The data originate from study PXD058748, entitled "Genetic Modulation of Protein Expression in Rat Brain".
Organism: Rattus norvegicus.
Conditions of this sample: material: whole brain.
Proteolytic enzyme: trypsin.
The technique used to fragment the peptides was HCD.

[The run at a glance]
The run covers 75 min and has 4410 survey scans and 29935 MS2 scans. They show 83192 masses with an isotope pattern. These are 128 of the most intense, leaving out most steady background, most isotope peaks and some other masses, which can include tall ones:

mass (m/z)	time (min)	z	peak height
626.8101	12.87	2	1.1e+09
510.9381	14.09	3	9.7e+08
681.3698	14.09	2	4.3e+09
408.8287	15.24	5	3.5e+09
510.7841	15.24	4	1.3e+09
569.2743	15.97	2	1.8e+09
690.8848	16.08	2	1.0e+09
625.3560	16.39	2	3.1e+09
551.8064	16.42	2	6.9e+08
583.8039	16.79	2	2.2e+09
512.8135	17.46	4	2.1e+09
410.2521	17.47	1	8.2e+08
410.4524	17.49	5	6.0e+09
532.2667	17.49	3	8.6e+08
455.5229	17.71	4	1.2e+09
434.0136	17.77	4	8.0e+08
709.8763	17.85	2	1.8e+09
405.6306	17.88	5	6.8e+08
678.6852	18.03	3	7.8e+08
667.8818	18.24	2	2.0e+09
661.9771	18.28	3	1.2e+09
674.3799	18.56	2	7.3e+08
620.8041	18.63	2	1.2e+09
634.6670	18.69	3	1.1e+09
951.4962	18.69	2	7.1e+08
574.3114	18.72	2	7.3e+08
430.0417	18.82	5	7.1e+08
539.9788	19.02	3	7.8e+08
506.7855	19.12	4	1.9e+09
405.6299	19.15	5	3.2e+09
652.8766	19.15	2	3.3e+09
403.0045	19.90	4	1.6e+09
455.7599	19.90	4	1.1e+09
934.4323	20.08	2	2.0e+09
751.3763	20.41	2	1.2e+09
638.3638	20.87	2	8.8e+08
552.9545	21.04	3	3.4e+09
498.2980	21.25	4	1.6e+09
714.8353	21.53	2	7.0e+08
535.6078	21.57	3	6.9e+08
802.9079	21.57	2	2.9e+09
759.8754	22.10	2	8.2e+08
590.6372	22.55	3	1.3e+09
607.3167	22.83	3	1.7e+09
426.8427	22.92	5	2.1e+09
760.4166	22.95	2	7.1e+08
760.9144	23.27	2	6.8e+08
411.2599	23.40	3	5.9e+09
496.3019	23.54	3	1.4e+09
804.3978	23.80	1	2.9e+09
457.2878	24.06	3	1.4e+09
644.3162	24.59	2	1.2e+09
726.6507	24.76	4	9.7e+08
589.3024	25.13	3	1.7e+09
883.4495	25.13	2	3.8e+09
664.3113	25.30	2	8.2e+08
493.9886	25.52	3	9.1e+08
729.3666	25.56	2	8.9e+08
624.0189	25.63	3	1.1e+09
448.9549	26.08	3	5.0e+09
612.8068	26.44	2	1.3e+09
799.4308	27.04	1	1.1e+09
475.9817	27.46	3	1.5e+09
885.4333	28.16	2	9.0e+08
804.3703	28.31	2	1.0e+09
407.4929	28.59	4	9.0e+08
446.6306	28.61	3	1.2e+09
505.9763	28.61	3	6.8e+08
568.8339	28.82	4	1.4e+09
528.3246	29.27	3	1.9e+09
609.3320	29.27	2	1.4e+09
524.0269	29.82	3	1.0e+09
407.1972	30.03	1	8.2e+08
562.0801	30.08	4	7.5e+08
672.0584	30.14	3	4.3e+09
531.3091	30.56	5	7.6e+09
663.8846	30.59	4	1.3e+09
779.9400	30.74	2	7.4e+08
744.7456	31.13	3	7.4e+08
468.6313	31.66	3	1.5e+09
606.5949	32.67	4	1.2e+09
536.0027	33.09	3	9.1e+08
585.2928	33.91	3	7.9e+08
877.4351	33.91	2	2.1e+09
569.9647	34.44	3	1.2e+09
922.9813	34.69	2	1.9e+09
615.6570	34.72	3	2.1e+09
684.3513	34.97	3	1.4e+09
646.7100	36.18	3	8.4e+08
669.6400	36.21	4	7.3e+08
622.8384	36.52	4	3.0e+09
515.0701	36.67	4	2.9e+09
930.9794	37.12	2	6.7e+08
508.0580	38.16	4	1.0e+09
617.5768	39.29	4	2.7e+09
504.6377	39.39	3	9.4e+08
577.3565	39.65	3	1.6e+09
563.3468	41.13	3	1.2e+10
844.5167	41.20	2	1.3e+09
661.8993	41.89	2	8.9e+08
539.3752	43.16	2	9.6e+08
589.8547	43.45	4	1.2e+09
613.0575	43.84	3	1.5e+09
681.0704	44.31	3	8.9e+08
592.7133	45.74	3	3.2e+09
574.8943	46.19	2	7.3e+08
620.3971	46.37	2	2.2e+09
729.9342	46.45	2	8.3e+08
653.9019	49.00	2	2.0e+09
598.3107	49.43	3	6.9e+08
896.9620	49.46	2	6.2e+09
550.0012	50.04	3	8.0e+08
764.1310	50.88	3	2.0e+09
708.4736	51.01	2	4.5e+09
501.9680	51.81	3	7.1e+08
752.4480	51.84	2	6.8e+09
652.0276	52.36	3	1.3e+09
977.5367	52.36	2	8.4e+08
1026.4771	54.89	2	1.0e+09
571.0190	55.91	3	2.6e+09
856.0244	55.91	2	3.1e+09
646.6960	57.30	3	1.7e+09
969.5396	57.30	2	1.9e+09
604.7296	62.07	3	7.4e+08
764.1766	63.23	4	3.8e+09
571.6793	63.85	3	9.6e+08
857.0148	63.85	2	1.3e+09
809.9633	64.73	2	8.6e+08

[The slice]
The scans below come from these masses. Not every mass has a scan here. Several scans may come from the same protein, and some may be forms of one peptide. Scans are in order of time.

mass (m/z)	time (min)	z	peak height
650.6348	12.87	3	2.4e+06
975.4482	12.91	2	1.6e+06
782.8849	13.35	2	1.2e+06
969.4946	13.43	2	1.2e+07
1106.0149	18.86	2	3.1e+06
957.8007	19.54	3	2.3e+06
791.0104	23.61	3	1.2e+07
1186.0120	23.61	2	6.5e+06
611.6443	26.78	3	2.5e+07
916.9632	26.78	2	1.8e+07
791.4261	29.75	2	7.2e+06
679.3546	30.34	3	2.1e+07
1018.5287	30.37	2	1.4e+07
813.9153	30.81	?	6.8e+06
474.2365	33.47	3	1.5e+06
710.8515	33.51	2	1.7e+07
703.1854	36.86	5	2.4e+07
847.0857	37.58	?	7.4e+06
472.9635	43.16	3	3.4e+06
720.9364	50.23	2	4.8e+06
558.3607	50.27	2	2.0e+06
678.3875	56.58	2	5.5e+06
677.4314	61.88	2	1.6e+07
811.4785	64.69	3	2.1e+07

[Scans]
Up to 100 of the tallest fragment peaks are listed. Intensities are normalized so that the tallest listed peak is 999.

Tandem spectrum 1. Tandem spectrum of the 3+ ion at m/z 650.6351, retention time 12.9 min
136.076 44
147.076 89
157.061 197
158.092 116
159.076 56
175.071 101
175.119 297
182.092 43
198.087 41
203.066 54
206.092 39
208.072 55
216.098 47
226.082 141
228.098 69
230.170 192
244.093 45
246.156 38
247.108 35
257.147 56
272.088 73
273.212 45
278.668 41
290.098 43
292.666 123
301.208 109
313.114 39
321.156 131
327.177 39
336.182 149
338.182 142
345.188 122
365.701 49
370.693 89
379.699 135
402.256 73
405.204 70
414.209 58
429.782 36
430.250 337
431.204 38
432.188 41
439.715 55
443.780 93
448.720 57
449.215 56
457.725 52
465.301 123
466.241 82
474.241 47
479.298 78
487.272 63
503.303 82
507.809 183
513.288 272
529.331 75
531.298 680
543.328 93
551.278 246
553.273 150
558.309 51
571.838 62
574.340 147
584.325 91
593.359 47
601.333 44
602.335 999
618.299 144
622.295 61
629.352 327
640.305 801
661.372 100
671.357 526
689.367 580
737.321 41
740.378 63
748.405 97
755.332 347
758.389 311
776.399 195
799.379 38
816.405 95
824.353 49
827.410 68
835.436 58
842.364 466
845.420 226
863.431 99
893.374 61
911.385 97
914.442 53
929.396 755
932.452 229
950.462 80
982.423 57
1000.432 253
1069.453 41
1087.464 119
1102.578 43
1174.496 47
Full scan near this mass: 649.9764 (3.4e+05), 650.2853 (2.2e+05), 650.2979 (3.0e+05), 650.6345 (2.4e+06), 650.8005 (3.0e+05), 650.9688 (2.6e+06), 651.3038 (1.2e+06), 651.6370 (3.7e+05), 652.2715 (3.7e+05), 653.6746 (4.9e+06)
Ion assignments: 175.119: y1 +R; 338.182: y2 +Y; 466.241: y3 +Q; 553.273: y4 +S; 640.305: y5 +S; 755.332: y6 +D; 842.364: y7 +S; 929.396: y8 +S; 1000.432: y9 +A; 1087.464: y10 +S; 1174.496: y11 +S; 301.208: b1 +[TMT6plex]-A; 430.250: b2 +E; 531.298: b3 +T; 602.335: b4 +A; 689.367: b5 +S; 776.399: b6 +S; 863.431: b7 +S; 950.462: b8 +S; 158.092: y1-NH3; 321.156: y2-NH3; 449.215: y3-NH3; 622.295: y5-H2O; 737.321: y6-H2O; 824.353: y7-H2O; 911.385: y8-H2O; 982.423: y9-H2O; 1069.453: y10-H2O; 513.288: b3-H2O; 584.325: b4-H2O; 671.357: b5-H2O; 758.389: b6-H2O; 845.420: b7-H2O; 932.452: b8-H2O; 273.212: a1; 402.256: a2; 503.303: a3; 574.340: a4; 661.372: a5; 748.405: a6; 835.436: a7; 147.076: int(SS-CO); 157.061: int(SS-H2O); 159.076: int(AS); 175.071: int(SS); 198.087: int(SQ-H2O); 203.066: int(SD); 216.098: int(SQ); 272.088: int(SSD-H2O); 290.098: int(SSD); 136.076: Y immonium; 230.170: whole tag
ID: [TMT6plex]-AETASSSSASSDSSQYR
Posterior probability: 99%
From: Phospholipid phosphatase-related protein type 3 (Plppr3, Q7TMB0)

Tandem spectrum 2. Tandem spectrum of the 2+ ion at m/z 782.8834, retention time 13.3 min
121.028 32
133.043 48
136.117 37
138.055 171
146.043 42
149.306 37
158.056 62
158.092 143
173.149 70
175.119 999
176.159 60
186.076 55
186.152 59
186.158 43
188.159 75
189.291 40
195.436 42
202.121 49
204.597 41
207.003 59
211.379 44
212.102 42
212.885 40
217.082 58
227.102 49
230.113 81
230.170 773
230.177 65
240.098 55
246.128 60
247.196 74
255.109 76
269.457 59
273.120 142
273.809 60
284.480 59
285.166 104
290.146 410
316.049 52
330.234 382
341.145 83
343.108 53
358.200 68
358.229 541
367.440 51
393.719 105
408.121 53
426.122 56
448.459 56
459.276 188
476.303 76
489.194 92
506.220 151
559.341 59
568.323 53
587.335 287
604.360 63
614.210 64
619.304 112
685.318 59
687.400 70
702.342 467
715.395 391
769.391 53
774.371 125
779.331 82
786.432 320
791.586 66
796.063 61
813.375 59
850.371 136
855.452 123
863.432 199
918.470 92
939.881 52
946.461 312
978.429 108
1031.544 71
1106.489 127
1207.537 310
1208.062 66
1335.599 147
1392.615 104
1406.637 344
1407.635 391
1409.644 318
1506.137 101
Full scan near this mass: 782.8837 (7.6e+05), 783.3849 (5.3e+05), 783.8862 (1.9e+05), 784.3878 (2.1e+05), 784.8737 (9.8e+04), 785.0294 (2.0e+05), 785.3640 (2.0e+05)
Ion assignments: 175.119: y1 +R; 290.146: y2 +D; 506.220: y4 +SE; 619.304: y5 +L; 779.331: y6 +C[Carbamidomethyl]; 850.371: y7 +A; 978.429: y8 +Q; 1106.489: y9 +Q; 1207.537: y10 +T; 358.229: b1 +[TMT6plex]-Q; 459.276: b2 +T; 587.335: b3 +Q; 715.395: b4 +Q; 786.432: b5 +A; 946.461: b6 +C[Carbamidomethyl]; 158.092: y1-NH3; 273.120: y2-NH3; 489.194: y4-NH3; 330.234: a1; 559.341: a3; 687.400: a4; 918.470: a6; 774.371: p-NH3 2+; 202.121: int(TQ-CO); 212.102: int(TQ-H2O); 217.082: int(SE); 230.113: int(TQ); 133.043: C(cam) immonium; 230.170: whole tag
ID: [TMT6plex]-QTQQAC[Carbamidomethyl]LSEDR
Posterior probability: 99%
From: Ankyrin repeat and LEM domain-containing protein 2 (Ankle2, Q7TP65)

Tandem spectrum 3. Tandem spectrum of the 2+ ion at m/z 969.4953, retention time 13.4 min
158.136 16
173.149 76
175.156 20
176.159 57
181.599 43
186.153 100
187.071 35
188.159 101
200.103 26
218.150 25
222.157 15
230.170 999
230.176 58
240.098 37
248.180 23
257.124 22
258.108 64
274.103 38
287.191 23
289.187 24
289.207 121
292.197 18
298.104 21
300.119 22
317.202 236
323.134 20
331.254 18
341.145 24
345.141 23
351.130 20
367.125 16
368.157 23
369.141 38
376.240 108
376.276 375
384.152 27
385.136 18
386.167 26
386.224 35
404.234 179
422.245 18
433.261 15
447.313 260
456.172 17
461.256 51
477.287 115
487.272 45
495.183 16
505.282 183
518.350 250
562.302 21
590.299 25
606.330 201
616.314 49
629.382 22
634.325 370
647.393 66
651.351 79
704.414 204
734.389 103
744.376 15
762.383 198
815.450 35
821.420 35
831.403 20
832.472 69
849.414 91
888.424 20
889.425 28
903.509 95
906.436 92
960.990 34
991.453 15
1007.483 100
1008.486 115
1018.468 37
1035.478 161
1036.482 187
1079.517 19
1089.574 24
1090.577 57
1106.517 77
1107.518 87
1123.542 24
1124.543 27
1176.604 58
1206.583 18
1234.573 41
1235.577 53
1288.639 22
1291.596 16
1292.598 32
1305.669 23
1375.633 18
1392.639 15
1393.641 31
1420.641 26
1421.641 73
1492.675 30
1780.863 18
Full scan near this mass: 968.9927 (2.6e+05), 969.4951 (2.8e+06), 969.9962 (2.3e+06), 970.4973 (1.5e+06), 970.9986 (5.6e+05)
Ion assignments: 376.276: y1 +K[TMT6plex]; 447.313: y2 +A; 518.350: y3 +A; 647.393: y4 +E; 704.414: y5 +G; 832.472: y6 +Q; 903.509: y7 +A; 1089.574: y9 +GE; 1176.604: y10 +S; 317.202: b1 +[TMT6plex]-S; 404.234: b2 +S; 505.282: b3 +T; 634.325: b4 +E; 762.383: b5 +Q; 849.414: b6 +S; 906.436: b7 +G; 1035.478: b8 +E; 1106.517: b9 +A; 1234.573: b10 +Q; 1291.596: b11 +G; 1420.641: b12 +E; 629.382: y4-H2O; 815.450: y6-NH3; 386.224: b2-H2O; 487.272: b3-H2O; 616.314: b4-H2O; 744.376: b5-H2O; 831.403: b6-H2O; 888.424: b7-H2O; 289.207: a1; 376.240: a2; 477.287: a3; 606.330: a4; 734.389: a5; 821.420: a6; 1007.483: a8; 1206.583: a10; 1392.639: a12; 960.990: p-NH3 2+; 187.071: int(GE); 200.103: int(AQ); 240.098: int(EQ-H2O); 257.124: int(AQG); 258.108: int(EQ); 274.103: int(SGE); 345.141: int(EQS); 386.167: int(GEAQ); 230.170: whole tag; 1008.486: a8 13C; 1036.482: b8 13C; 1107.518: b9 13C; 1235.577: b10 13C
ID: [TMT6plex]-SSTEQSGEAQGEAAK[TMT6plex]
Posterior probability: 99%
From: cAMP-dependent protein kinase inhibitor alpha (Pkia, P63249)

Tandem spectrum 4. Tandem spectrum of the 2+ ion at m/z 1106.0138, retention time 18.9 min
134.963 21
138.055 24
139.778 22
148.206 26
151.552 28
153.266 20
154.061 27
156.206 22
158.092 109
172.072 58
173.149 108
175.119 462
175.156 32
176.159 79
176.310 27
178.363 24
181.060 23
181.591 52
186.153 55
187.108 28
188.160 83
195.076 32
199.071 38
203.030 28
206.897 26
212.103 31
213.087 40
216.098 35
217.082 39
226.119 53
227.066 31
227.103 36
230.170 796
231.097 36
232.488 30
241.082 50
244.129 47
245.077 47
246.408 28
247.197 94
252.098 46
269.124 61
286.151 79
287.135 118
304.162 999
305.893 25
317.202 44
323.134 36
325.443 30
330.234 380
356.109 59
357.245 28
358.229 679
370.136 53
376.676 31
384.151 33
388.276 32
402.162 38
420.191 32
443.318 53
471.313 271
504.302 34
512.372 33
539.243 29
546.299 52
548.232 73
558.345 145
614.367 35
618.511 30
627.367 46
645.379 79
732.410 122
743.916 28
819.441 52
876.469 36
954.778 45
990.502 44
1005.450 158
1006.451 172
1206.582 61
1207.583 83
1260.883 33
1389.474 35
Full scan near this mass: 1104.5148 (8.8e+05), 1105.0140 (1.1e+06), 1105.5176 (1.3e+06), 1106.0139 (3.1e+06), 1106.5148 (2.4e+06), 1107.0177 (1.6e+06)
Ion assignments: 175.119: y1 +R; 304.162: y2 +E; 548.232: y4 +ED; 1005.450: y8; 358.229: b1 +[TMT6plex]-Q; 471.313: b2 +L; 558.345: b3 +S; 645.379: b4 +S; 732.410: b5 +S; 819.441: b6 +S; 876.469: b7 +G; 990.502: b8 +N; 1206.582: b10 +TD; 158.092: y1-NH3; 286.151: y2-H2O; 287.135: y2-NH3; 402.162: y3-NH3; 627.367: b4-H2O; 330.234: a1; 443.318: a2; 172.072: int(GN); 199.071: int(TD-H2O); 213.087: int(TE-H2O); 216.098: int(NT); 217.082: int(TD); 227.066: int(ED-H2O); 231.097: int(TE); 245.077: int(ED); 230.170: whole tag; 1006.451: y8 13C; 1207.583: b10 13C
ID: [TMT6plex]-QLSSSSGNTDVQTEEDER
Posterior probability: 99%
From: CAP-Gly domain-containing linker protein 1 (Clip1, Q9JK25)

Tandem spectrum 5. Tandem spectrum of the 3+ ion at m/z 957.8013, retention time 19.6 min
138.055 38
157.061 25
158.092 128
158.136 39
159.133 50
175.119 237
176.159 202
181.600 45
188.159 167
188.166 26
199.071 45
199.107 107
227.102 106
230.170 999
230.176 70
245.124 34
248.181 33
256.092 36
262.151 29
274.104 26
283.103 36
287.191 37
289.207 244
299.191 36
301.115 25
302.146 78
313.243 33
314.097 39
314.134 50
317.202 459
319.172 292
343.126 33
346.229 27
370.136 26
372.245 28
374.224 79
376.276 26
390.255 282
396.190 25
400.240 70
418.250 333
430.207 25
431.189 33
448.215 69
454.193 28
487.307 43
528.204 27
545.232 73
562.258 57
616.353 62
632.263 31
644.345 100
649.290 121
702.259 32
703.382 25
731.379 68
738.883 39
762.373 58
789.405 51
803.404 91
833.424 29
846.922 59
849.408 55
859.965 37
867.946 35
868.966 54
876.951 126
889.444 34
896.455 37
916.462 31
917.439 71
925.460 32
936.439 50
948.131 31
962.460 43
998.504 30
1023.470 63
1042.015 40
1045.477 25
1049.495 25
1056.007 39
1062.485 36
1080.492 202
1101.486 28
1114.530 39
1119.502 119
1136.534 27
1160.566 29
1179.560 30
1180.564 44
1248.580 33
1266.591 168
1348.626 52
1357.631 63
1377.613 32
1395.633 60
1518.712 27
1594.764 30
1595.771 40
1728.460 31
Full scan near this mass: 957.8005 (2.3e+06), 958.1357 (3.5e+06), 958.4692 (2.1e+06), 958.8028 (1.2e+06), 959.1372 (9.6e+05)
Ion assignments: 175.119: y1 +R; 262.151: y2 +S; 319.172: y3 +G; 448.215: y4 +E; 562.258: y5 +N; 649.290: y6 +S; 762.373: y7 +I; 849.408: y8 +S; 936.439: y9 +S; 1023.470: y10 +S; 1080.492: y11 +G; 1179.560: y12 +V; 1266.591: y13 +S; 1395.633: y14 +E; 876.951: y15 2+ +K[TMT6plex]; 1114.530: y20 2+; 317.202: b1 +[TMT6plex]-S; 418.250: b2 +T; 644.345: b4 +PE; 731.379: b5 +S; 917.439: b7 +GE; 1119.502: b9 +SD; 738.883: b10 2+ +K[TMT6plex]; 803.404: b11 2+ +E; 846.922: b12 2+ +S; 896.455: b13 2+ +V; 158.092: y1-NH3; 245.124: y2-NH3; 302.146: y3-NH3; 430.207: y4-H2O; 431.189: y4-NH3; 545.232: y5-NH3; 632.263: y6-NH3; 1062.485: y11-H2O; 1248.580: y13-H2O; 1377.613: y14-H2O; 867.946: y15-H2O 2+; 925.460: y16-H2O 2+; 400.240: b2-H2O; 1101.486: b9-H2O; 289.207: a1; 390.255: a2; 487.307: a3; 616.353: a4; 703.382: a5; 889.444: a7; 199.107: int(TP); 227.102: int(PE); 256.092: int(ESG-H2O); 274.104: int(ESG); 283.103: int(NEG-H2O); 301.115: int(NEG); 314.134: int(PES); 230.170: whole tag; 1180.564: y12 13C
ID: [TMT6plex]-STPESGESDK[TMT6plex]ESVGSSSISNEGSR
Posterior probability: 99%
From: ubiquitinyl hydrolase 1 (Otud7b, A0A0G2K5N0)

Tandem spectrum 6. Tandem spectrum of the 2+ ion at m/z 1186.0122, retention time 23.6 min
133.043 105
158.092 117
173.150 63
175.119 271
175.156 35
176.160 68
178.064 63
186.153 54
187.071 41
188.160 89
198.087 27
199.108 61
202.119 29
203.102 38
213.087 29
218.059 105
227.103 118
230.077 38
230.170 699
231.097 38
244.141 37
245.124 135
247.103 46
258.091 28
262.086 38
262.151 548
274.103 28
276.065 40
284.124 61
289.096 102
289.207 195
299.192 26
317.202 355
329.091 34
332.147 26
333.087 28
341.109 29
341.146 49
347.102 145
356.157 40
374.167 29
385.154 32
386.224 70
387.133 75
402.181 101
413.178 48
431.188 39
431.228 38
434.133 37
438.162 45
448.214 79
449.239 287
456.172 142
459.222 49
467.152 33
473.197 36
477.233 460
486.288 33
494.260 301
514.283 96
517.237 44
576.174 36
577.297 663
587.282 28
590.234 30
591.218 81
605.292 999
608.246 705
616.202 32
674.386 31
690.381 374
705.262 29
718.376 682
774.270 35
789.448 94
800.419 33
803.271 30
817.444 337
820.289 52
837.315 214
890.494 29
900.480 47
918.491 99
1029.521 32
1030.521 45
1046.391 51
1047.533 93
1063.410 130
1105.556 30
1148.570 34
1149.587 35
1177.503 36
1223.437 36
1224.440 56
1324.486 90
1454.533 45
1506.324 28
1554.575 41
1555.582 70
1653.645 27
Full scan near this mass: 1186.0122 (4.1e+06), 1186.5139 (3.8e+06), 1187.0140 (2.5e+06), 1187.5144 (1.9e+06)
Ion assignments: 175.119: y1 +R; 262.151: y2 +S; 448.214: y4 +GE; 608.246: y5 +C[Carbamidomethyl]; 837.315: y8 +GGD; 1063.410: y10 +PE; 1223.437: y11 +C[Carbamidomethyl]; 1324.486: y12 +T; 1554.575: y14 +TE; 1653.645: y15 +V; 317.202: b1 +[TMT6plex]-S; 477.233: b2 +C[Carbamidomethyl]; 605.292: b3 +Q; 718.376: b4 +L; 817.444: b5 +V; 918.491: b6 +T; 1047.533: b7 +E; 158.092: y1-NH3; 244.141: y2-H2O; 245.124: y2-NH3; 374.167: y3-NH3; 431.188: y4-NH3; 590.234: y5-H2O; 591.218: y5-NH3; 705.262: y6-H2O; 820.289: y8-NH3; 1046.391: y10-NH3; 459.222: b2-H2O; 587.282: b3-H2O; 800.419: b5-NH3; 900.480: b6-H2O; 1029.521: b7-H2O; 289.207: a1; 449.239: a2; 577.297: a3; 690.381: a4; 789.448: a5; 890.494: a6; 1177.503: p-NH3 2+; 187.071: int(EG); 199.108: int(PE-CO); 203.102: int(TE-CO); 213.087: int(TE-H2O); 218.059: int(C[Carbamidomethyl]G); 227.103: int(PE); 230.077: int(GGD); 231.097: int(TE); 258.091: int(C[Carbamidomethyl]P); 262.086: int(TC[Carbamidomethyl]); 274.103: int(GES); 276.065: int(DC[Carbamidomethyl]); 284.124: int(PEG); 289.096: int(C[Carbamidomethyl]Q); 329.091: int(C[Carbamidomethyl]GE-H2O); 332.147: int(TET); 333.087: int(GDC[Carbamidomethyl]); 341.146: int(PEGG); 347.102: int(C[Carbamidomethyl]GE); 387.133: int(C[Carbamidomethyl]PE); 402.181: int(C[Carbamidomethyl]QL); 434.133: int(C[Carbamidomethyl]GES); 456.172: int(PEGGD); 616.202: int(PEGGDC[Carbamidomethyl]); 133.043: C(cam) immonium; 230.170: whole tag; 1555.582: y14 13C
ID: [TMT6plex]-SC[Carbamidomethyl]QLVTETC[Carbamidomethyl]PEGGDC[Carbamidomethyl]GESR
Posterior probability: 99%
From: RCG46046 (Astn1, A6ID38)

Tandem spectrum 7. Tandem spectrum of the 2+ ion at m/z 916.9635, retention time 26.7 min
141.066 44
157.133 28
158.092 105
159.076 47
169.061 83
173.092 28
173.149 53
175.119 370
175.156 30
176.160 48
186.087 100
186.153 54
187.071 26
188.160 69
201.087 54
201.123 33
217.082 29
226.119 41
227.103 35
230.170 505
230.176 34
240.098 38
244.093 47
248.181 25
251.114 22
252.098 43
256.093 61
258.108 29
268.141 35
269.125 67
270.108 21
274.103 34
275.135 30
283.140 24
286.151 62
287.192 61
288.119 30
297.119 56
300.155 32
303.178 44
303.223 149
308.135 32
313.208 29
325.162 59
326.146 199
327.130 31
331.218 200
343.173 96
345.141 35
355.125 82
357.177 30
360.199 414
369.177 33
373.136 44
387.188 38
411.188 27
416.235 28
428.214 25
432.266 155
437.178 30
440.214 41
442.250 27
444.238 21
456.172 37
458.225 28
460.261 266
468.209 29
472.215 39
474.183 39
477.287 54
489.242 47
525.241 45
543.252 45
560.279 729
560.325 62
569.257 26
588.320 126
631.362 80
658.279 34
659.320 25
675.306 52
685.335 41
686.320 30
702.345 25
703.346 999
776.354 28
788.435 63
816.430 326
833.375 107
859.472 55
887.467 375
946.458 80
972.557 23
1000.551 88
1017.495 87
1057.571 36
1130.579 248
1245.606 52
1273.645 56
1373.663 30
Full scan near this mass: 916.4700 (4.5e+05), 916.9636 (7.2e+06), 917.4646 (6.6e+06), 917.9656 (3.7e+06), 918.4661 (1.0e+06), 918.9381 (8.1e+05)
Ion assignments: 175.119: y1 +R; 303.178: y2 +Q; 360.199: y3 +G; 489.242: y4 +E; 560.279: y5 +A; 675.306: y6 +D; 776.354: y7 +T; 833.375: y8 +G; 946.458: y9 +L; 1017.495: y10 +A; 1130.579: y11 +L; 1245.606: y12 +D; 1373.663: y13 +Q; 331.218: b1 +[TMT6plex]-T; 460.261: b2 +E; 588.320: b3 +Q; 703.346: b4 +D; 816.430: b5 +L; 887.467: b6 +A; 1000.551: b7 +L; 1057.571: b8 +G; 1273.645: b10 +TD; 158.092: y1-NH3; 286.151: y2-NH3; 343.173: y3-NH3; 472.215: y4-NH3; 543.252: y5-NH3; 658.279: y6-NH3; 442.250: b2-H2O; 685.335: b4-H2O; 686.320: b4-NH3; 303.223: a1; 432.266: a2; 560.325: a3; 788.435: a5; 859.472: a6; 972.557: a7; 141.066: int(GT-H2O); 159.076: int(GT); 173.092: int(AE-CO); 186.087: int(GQ); 187.071: int(DA); 201.087: int(AE); 217.082: int(TD); 240.098: int(EQ-H2O); 244.093: int(QD); 256.093: int(GTD-H2O); 258.108: int(EQ); 270.108: int(TDA-H2O); 274.103: int(GTD); 288.119: int(TDA); 300.155: int(DLA); 345.141: int(GTDA); 355.125: int(EQD-H2O); 357.177: int(QDL); 373.136: int(EQD); 387.188: int(LGTD); 428.214: int(QDLA); 230.170: whole tag
ID: [TMT6plex]-TEQDLALGTDAEGQR
Posterior probability: 99%
From: Syntaxin binding protein 3 (Stxbp3, Q99PV2)

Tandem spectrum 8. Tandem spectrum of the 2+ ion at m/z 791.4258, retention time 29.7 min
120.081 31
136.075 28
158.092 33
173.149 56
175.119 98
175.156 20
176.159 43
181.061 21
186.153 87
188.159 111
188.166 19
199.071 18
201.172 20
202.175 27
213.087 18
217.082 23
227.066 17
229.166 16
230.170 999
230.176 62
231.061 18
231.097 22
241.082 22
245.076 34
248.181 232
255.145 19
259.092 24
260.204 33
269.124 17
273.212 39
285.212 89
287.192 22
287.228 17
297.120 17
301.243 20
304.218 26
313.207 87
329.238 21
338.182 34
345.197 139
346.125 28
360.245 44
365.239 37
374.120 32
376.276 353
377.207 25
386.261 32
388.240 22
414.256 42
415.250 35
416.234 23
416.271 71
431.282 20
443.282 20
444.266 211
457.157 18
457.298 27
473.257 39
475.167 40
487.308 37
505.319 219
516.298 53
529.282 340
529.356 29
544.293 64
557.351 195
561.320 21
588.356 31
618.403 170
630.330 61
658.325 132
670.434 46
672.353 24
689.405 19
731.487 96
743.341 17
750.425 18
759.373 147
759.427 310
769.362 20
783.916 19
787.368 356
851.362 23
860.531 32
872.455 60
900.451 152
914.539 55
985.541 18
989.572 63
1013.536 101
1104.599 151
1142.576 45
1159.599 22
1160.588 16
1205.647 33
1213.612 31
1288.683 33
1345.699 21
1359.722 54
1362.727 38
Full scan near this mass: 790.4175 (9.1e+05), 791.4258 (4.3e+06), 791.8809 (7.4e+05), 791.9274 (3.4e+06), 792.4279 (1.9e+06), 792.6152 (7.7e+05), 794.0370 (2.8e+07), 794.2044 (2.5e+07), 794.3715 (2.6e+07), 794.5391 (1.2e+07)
Ion assignments: 376.276: y1 +K[TMT6plex]; 505.319: y2 +E; 618.403: y3 +L; 731.487: y4 +I; 860.531: y5 +E; 989.572: y6 +E; 1104.599: y7 +D; 1205.647: y8 +T; 377.207: b1 +[TMT6plex]-M[Oxidation]; 851.362: b5; 487.308: y2-H2O; 544.293: y7-NH3 2+; 414.256: b2-CH4SO; 529.282: b3-CH4SO; 658.325: b4-CH4SO; 787.368: b5-CH4SO; 900.451: b6-CH4SO; 1013.536: b7-CH4SO; 1142.576: b8-CH4SO; 759.427: p-CH4SO 2+; 230.170: whole tag
ID: [TMT6plex]-M[Oxidation]TDEEILEK[TMT6plex]
Posterior probability: 99%
From: Serine/threonine-protein kinase PAK 3 (Pak3, Q62829)

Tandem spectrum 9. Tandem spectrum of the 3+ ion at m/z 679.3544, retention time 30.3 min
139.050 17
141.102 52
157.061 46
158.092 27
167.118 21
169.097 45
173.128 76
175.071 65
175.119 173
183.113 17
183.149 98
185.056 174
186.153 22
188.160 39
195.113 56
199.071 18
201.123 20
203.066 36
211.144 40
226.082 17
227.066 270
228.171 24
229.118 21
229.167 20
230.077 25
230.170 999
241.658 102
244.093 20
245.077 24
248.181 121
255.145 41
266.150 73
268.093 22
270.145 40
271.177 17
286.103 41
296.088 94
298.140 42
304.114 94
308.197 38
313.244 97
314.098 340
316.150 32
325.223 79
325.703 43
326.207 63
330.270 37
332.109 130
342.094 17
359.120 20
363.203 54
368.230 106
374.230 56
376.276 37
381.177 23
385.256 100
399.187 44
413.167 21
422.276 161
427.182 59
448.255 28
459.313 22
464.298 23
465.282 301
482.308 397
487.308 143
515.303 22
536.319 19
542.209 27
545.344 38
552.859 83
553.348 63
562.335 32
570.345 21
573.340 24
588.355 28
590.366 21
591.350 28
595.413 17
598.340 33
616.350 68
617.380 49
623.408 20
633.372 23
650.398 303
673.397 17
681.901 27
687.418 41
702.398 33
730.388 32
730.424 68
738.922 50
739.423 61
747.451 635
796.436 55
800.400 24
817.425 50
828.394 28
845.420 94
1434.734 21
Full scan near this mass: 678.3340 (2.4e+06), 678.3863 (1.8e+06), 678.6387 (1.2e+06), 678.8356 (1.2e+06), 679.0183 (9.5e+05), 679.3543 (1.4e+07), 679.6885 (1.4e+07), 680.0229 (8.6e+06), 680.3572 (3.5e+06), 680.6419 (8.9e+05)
Ion assignments: 175.119: y1 +R; 385.256: y3 +PL; 482.308: y4 +P; 241.658: y4 2+; 553.348: y5 +A; 650.398: y6 +P; 325.703: y6 2+; 747.451: y7 +P; 374.230: y7 2+; 552.859: y8 2+ +K[TMT6plex]; 617.380: y9 2+ +E; 681.901: y10 2+ +E; 738.922: y11 2+ +N; 796.436: y12 2+ +D; 245.077: b2 +[Acetyl]-SD; 332.109: b3 +S; 158.092: y1-NH3; 271.177: y2-NH3; 368.230: y3-NH3; 464.298: y4-H2O; 465.282: y4-NH3; 536.319: y5-NH3; 633.372: y6-NH3; 730.424: y7-NH3; 227.066: b2-H2O; 314.098: b3-H2O; 427.182: b4-H2O; 542.209: b5-H2O; 304.114: a3; 141.102: int(PA-CO); 167.118: int(PP-CO); 169.097: int(PA); 173.128: int(SL-CO); 175.071: int(DS-CO); 183.113: int(SL-H2O); 183.149: int(PL-CO); 185.056: int(DS-H2O); 195.113: int(PP); 201.123: int(SL); 203.066: int(DS); 211.144: int(PL); 226.082: int(NE-H2O); 229.118: int(LD); 230.077: int(DN); 244.093: int(NE); 266.150: int(PPA); 298.140: int(DSL-H2O); 308.197: int(PPL); 316.150: int(DSL); 359.120: int(DNE); 363.203: int(PPAP); 459.313: int(EK[TMT6plex]-CO); 487.308: int(EK[TMT6plex]); 573.340: int(PPAPPL); 598.340: int(EEK[TMT6plex]-H2O); 616.350: int(EEK[TMT6plex]); 623.408: int(K[TMT6plex]PPA); 230.170: whole tag; 739.423: y11 2+ 13C
ID: [Acetyl]-SDSLDNEEK[TMT6plex]PPAPPLR
Posterior probability: 99%
From: Serine/threonine-protein kinase PAK 3 (Pak3, Q62829)

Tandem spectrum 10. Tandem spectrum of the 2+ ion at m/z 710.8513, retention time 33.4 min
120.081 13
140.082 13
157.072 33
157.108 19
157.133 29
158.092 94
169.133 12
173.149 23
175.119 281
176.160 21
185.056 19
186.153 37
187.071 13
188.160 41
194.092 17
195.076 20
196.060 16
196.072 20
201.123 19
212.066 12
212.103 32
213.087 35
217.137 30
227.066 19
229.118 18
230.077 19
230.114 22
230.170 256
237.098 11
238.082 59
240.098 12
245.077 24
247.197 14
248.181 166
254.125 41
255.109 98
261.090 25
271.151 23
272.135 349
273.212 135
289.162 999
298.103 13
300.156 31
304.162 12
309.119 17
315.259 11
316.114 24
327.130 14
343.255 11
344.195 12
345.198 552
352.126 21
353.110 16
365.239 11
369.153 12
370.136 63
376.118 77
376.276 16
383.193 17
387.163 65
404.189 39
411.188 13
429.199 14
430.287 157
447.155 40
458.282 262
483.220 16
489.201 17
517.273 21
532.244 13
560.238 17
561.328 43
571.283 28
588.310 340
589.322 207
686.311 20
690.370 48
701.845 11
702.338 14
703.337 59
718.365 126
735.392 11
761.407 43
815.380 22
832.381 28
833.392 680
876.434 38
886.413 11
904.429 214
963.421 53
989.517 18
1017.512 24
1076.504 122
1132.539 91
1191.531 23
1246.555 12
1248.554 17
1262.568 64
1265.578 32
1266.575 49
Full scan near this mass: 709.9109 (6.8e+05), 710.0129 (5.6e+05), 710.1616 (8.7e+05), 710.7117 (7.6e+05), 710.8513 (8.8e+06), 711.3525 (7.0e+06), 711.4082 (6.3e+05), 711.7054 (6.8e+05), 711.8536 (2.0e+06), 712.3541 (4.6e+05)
Ion assignments: 175.119: y1 +R; 289.162: y2 +N; 404.189: y3 +D; 517.273: y4 +I; 588.310: y5 +A; 703.337: y6 +D; 832.381: y7 +E; 963.421: y8 +M; 1076.504: y9 +I; 345.198: b1 +[TMT6plex]-D; 458.282: b2 +I; 589.322: b3 +M; 718.365: b4 +E; 833.392: b5 +D; 904.429: b6 +A; 1017.512: b7 +I; 1132.539: b8 +D; 157.108: y1-H2O; 158.092: y1-NH3; 271.151: y2-H2O; 272.135: y2-NH3; 387.163: y3-NH3; 571.283: y5-NH3; 686.311: y6-NH3; 815.380: b5-H2O; 886.413: b6-H2O; 430.287: a2; 561.328: a3; 690.370: a4; 876.434: a6; 989.517: a7; 701.845: p-H2O 2+; 702.338: p-NH3 2+; 187.071: int(DA); 201.123: int(ID-CO); 227.066: int(ED-H2O); 229.118: int(ID); 230.077: int(DN); 245.077: int(ED); 261.090: int(ME); 298.103: int(EDA-H2O); 300.156: int(DAI); 316.114: int(EDA); 376.118: int(MED); 429.199: int(EDAI); 447.155: int(MEDA); 489.201: int(IMED); 230.170: whole tag
ID: [TMT6plex]-DIMEDAIDNR
Posterior probability: 99%
From: Syntaxin binding protein 3 (Stxbp3, Q99PV2)

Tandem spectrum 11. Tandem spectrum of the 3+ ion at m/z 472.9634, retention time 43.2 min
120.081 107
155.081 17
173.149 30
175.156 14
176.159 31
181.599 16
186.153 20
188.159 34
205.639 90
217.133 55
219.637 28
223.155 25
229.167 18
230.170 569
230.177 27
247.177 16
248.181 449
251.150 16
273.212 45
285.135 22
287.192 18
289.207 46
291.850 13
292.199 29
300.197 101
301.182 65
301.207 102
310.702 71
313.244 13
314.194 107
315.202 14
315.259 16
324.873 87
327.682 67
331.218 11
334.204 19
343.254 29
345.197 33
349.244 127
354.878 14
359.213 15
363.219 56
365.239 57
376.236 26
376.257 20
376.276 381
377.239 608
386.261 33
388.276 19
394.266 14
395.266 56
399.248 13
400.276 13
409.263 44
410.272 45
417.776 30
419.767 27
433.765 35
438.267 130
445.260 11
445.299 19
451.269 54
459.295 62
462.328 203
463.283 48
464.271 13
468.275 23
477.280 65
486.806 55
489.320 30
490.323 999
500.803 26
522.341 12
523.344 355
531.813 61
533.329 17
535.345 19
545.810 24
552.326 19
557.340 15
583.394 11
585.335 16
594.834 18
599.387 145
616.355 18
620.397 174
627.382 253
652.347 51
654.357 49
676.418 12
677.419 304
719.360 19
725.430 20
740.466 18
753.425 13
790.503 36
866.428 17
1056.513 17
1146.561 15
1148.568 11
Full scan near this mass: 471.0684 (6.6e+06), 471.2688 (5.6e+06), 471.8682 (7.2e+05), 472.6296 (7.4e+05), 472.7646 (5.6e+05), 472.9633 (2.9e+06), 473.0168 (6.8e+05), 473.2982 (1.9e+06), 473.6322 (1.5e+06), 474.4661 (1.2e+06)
Ion assignments: 376.276: y1 +K[TMT6plex]; 523.344: y2 +F; 620.397: y3 +P; 310.702: y3 2+; 677.419: y4 +G; 790.503: y5 +L; 377.239: b1 +[TMT6plex]-F; 490.323: b2 +L; 627.382: b3 +H; 314.194: b3 2+; 740.466: b4 +L; 399.248: b5 2+ +G; 349.244: a1; 462.328: a2; 599.387: a3; 155.081: int(GP); 223.155: int(LH-CO); 251.150: int(LH); 120.081: F immonium; 230.170: whole tag
ID: [TMT6plex]-FLHLGPFK[TMT6plex]
Posterior probability: 99%
From: Cadherin 9 (Cdh9, A0ABK0LDS0)

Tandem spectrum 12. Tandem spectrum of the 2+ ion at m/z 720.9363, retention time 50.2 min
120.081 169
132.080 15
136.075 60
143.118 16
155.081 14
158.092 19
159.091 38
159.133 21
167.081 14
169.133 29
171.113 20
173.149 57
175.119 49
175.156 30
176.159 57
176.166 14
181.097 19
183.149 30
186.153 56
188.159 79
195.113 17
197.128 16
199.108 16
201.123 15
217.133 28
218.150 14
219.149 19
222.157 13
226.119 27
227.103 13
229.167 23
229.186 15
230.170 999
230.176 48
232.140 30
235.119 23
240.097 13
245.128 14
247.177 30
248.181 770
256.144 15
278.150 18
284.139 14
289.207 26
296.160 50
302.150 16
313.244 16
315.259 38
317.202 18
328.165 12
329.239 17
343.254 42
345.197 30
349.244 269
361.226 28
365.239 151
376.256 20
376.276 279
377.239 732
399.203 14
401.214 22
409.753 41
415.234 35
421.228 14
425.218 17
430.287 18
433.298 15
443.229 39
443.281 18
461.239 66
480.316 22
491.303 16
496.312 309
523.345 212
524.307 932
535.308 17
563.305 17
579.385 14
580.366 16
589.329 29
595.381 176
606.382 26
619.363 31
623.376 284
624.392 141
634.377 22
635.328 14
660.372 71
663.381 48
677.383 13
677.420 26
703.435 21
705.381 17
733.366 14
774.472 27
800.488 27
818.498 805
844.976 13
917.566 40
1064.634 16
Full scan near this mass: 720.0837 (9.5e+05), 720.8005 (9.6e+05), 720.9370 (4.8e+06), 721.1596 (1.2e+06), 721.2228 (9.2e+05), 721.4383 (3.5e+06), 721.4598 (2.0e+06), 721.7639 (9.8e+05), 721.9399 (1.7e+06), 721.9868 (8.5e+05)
Ion assignments: 376.276: y1 +K[TMT6plex]; 523.345: y2 +F; 624.392: y3 +T; 361.226: y4 2+ +P; 818.498: y5 +P; 409.753: y5 2+; 917.566: y6 +V; 1064.634: y7 +F; 377.239: b1 +[TMT6plex]-F; 524.307: b2 +F; 623.376: b3 +V; 606.382: y3-H2O; 703.435: y4-H2O; 800.488: y5-H2O; 349.244: a1; 496.312: a2; 595.381: a3; 169.133: int(VP-CO); 171.113: int(PT-CO); 181.097: int(PT-H2O); 195.113: int(PP); 197.128: int(VP); 199.108: int(PT); 278.150: int(PPT-H2O); 296.160: int(PPT); 443.229: int(PPTF); 120.081: F immonium; 230.170: whole tag
ID: [TMT6plex]-FFVPPTFK[TMT6plex]
Posterior probability: 99%
From: Sacsin (Sacs, D4A1D3)

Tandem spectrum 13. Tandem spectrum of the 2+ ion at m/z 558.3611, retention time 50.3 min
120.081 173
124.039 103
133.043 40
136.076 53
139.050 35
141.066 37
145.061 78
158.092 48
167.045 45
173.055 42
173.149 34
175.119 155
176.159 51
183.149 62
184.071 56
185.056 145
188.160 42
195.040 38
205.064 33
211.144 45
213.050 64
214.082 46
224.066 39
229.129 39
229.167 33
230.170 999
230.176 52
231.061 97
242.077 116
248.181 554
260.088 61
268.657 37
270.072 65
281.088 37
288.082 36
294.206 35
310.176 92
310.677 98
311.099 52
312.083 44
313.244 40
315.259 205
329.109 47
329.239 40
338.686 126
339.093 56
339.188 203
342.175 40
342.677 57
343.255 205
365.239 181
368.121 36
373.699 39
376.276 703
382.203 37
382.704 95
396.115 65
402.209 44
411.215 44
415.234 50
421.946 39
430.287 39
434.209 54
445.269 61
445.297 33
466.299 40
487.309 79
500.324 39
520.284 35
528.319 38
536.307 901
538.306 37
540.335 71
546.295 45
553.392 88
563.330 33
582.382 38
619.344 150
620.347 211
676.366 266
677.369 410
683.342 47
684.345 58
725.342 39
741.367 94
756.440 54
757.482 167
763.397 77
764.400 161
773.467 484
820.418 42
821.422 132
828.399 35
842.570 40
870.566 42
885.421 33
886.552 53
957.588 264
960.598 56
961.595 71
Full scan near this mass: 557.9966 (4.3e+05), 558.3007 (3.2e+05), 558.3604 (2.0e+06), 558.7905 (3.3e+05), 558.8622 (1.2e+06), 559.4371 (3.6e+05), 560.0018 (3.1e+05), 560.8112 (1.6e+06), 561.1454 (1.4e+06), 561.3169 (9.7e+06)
Ion assignments: 175.119: y1 +R; 563.330: y5; 773.467: y7 +PL; 343.255: b1 +[TMT6plex]-L; 553.392: b3 +PL; 757.482: b5 +FG; 870.566: b6 +L; 158.092: y1-NH3; 229.129: y2-NH3; 756.440: y7-NH3; 315.259: a1; 842.570: a6; 120.081: F immonium; 230.170: whole tag
ID: [TMT6plex]-LPLFGLAR
Posterior probability: 95%
From: Periaxin (Prx, Q63425)

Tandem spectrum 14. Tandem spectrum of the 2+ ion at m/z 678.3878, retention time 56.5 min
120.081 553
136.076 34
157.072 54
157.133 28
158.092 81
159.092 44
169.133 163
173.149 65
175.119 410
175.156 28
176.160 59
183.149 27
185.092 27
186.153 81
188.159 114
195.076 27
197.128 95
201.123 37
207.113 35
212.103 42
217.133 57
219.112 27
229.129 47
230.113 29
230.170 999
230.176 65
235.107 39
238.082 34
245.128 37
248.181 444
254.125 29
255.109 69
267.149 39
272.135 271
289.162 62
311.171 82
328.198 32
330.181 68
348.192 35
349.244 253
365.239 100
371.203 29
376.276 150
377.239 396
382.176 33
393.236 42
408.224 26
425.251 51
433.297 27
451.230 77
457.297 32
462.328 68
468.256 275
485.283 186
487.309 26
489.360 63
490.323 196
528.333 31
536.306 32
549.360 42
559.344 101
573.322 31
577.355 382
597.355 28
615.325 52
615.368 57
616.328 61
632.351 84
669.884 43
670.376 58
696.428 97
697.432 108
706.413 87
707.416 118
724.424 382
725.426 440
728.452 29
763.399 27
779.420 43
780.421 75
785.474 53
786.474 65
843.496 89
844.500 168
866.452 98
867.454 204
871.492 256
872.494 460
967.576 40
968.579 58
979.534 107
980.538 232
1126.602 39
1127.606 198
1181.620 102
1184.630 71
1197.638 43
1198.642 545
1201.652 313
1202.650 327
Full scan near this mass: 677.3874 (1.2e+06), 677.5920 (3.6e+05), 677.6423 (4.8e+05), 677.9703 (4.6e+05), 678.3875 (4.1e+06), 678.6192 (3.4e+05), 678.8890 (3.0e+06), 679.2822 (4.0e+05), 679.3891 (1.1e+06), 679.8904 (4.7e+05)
Ion assignments: 175.119: y1 +R; 289.162: y2 +N; 485.283: y4 +PV; 632.351: y5 +F; 779.420: y6 +F; 866.452: y7 +S; 979.534: y8 +L; 377.239: b1 +[TMT6plex]-F; 490.323: b2 +L; 577.355: b3 +S; 724.424: b4 +F; 871.492: b5 +F; 158.092: y1-NH3; 272.135: y2-NH3; 371.203: y3-NH3; 468.256: y4-NH3; 615.325: y5-NH3; 559.344: b3-H2O; 706.413: b4-H2O; 349.244: a1; 462.328: a2; 549.360: a3; 696.428: a4; 843.496: a5; 311.171: int(PVN); 330.181: int(LSF-H2O); 348.192: int(LSF); 382.176: int(SFF); 120.081: F immonium; 230.170: whole tag
ID: [TMT6plex]-FLSFFPVNR
Posterior probability: 99%
From: Sacsin (Sacs, D4A1D3)

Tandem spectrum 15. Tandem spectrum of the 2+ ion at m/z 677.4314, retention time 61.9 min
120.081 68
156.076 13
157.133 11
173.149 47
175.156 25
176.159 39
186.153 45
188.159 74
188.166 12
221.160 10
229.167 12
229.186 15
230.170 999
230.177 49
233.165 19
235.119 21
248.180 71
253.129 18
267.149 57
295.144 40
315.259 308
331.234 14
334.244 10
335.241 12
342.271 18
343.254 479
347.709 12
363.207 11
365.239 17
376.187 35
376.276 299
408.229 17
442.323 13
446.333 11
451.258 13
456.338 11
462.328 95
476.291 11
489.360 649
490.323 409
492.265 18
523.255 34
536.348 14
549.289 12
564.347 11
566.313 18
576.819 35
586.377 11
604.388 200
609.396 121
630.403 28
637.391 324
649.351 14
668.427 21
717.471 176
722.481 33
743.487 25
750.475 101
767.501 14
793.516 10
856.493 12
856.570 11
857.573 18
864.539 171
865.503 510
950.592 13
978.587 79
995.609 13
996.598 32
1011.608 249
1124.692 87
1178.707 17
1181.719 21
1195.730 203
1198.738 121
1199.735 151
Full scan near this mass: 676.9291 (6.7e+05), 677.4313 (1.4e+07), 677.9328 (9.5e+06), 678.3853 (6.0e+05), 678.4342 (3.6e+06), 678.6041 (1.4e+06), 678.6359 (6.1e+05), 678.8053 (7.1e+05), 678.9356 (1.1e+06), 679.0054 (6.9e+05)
Ion assignments: 376.276: y1 +K[TMT6plex]; 489.360: y2 +L; 604.388: y3 +D; 717.471: y4 +L; 864.539: y5 +F; 1011.608: y6 +F; 343.254: b1 +[TMT6plex]-L; 490.323: b2 +F; 637.391: b3 +F; 750.475: b4 +L; 865.503: b5 +D; 978.587: b6 +L; 586.377: y3-H2O; 315.259: a1; 462.328: a2; 609.396: a3; 722.481: a4; 950.592: a6; 668.427: p-H2O 2+; 267.149: int(FF-CO); 295.144: int(FF); 376.187: int(FLD); 408.229: int(FFL); 523.255: int(FFLD); 120.081: F immonium; 230.170: whole tag
ID: [TMT6plex]-LFFLDLK[TMT6plex]
Posterior probability: 99%
From: Long-chain fatty acid transport protein 1 (Slc27a1, P97849)

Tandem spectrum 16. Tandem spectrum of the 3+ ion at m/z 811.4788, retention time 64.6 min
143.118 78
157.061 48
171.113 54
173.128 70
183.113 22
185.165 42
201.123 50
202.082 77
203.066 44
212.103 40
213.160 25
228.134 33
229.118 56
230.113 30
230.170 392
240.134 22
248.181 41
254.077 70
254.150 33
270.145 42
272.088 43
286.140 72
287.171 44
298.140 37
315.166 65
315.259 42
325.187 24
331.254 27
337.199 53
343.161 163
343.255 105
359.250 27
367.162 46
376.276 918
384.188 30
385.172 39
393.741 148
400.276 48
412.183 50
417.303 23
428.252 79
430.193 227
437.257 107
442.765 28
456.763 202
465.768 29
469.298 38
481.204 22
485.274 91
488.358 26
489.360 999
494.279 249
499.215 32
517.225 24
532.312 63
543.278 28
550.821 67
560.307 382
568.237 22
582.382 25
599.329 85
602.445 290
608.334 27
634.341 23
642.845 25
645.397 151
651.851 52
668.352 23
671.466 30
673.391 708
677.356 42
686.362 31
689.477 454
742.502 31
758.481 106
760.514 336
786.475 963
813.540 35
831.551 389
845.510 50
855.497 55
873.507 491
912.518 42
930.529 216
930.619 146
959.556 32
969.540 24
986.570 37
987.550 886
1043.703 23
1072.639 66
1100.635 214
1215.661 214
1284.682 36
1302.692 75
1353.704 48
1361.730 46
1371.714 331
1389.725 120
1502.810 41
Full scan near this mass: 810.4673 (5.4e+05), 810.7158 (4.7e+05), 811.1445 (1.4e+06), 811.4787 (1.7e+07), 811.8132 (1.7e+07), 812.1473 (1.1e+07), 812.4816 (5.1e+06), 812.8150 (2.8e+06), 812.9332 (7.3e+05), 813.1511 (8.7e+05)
Ion assignments: 376.276: y1 +K[TMT6plex]; 489.360: y2 +L; 602.445: y3 +L; 689.477: y4 +S; 760.514: y5 +A; 831.551: y6 +A; 930.619: y7 +V; 1043.703: y8 +L; 343.255: b1 +[TMT6plex]-I; 400.276: b2 +G; 560.307: b3 +C[Carbamidomethyl]; 673.391: b4 +L; 786.475: b5 +L; 873.507: b6 +S; 930.529: b7 +G; 987.550: b8 +G; 1100.635: b9 +L; 1215.661: b10 +D; 1302.692: b11 +S; 1389.725: b12 +S; 1502.810: b13 +L; 359.250: y1-NH3; 671.466: y4-H2O; 742.502: y5-H2O; 813.540: y6-H2O; 855.497: b6-H2O; 912.518: b7-H2O; 969.540: b8-H2O; 1284.682: b11-H2O; 1371.714: b12-H2O; 315.259: a1; 532.312: a3; 645.397: a4; 758.481: a5; 845.510: a6; 959.556: a8; 1072.639: a9; 1361.730: a12; 143.118: int(GL-CO); 171.113: int(GL); 173.128: int(LS-CO); 183.113: int(LS-H2O); 185.165: int(LV-CO); 201.123: int(LS); 202.082: int(SGG); 203.066: int(DS); 212.103: int(AAS-H2O); 213.160: int(LV); 228.134: int(GGL); 229.118: int(LD); 230.113: int(AAS); 286.140: int(GLD); 315.166: int(LSGG); 343.161: int(GGLD); 230.170: whole tag
ID: [TMT6plex]-IGC[Carbamidomethyl]LLSGGLDSSLVAASLLK[TMT6plex]
Posterior probability: 99%
From: Asparagine synthetase [glutamine-hydrolyzing] (Asns, P49088)

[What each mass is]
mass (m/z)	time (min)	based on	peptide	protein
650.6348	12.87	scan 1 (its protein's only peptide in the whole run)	[TMT6plex]-AETASSSSASSDSSQYR	Plppr3 (rests on one peptide)
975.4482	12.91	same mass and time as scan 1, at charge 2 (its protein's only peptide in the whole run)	[TMT6plex]-AETASSSSASSDSSQYR	Plppr3 (rests on one peptide)
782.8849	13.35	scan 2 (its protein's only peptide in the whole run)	[TMT6plex]-QTQQAC[Carbamidomethyl]LSEDR	Ankle2 (rests on one peptide)
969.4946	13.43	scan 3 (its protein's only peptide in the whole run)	[TMT6plex]-SSTEQSGEAQGEAAK[TMT6plex]	Pkia (rests on one peptide)
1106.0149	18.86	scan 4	[TMT6plex]-QLSSSSGNTDVQTEEDER	Clip1
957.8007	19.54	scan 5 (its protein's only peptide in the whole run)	[TMT6plex]-STPESGESDK[TMT6plex]ESVGSSSISNEGSR	Otud7b (rests on one peptide)
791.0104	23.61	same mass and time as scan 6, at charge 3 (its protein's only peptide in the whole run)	[TMT6plex]-SC[Carbamidomethyl]QLVTETC[Carbamidomethyl]PEGGDC[Carbamidomethyl]GESR	Astn1 (rests on one peptide)
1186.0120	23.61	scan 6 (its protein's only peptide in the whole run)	[TMT6plex]-SC[Carbamidomethyl]QLVTETC[Carbamidomethyl]PEGGDC[Carbamidomethyl]GESR	Astn1 (rests on one peptide)
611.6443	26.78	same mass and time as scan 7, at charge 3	[TMT6plex]-TEQDLALGTDAEGQR	Stxbp3
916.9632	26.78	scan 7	[TMT6plex]-TEQDLALGTDAEGQR	Stxbp3
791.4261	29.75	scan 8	[TMT6plex]-M[Oxidation]TDEEILEK[TMT6plex]	Pak3
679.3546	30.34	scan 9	[Acetyl]-SDSLDNEEK[TMT6plex]PPAPPLR	Pak3
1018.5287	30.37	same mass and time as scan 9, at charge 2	[Acetyl]-SDSLDNEEK[TMT6plex]PPAPPLR	Pak3
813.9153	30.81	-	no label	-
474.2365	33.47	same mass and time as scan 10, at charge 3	[TMT6plex]-DIMEDAIDNR	Stxbp3
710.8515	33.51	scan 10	[TMT6plex]-DIMEDAIDNR	Stxbp3
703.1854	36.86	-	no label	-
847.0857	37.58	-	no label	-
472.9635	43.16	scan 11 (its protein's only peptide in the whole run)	[TMT6plex]-FLHLGPFK[TMT6plex]	Cdh9 (rests on one peptide)
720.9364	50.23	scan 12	[TMT6plex]-FFVPPTFK[TMT6plex]	Sacs
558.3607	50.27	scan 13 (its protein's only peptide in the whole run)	[TMT6plex]-LPLFGLAR	Prx (rests on one peptide)
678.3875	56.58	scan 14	[TMT6plex]-FLSFFPVNR	Sacs
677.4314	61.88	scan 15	[TMT6plex]-LFFLDLK[TMT6plex]	Slc27a1
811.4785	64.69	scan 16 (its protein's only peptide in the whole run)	[TMT6plex]-IGC[Carbamidomethyl]LLSGGLDSSLVAASLLK[TMT6plex]	Asns (rests on one peptide)

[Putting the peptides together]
- Scans 7 and 10: 2 peptides of Syntaxin binding protein 3 (Stxbp3, Q99PV2). These scans cover residues 368-382 and 480-489 of its 593 residues.
- Scans 8 and 9: 2 peptides of Serine/threonine-protein kinase PAK 3 (Pak3, Q62829). These scans cover residues 2-17 and 246-254 of its 544 residues.
- Scans 12 and 14: 2 peptides of Sacsin (Sacs, D4A1D3). These scans cover residues 2969-2977 and 4443-4450 of its 4590 residues.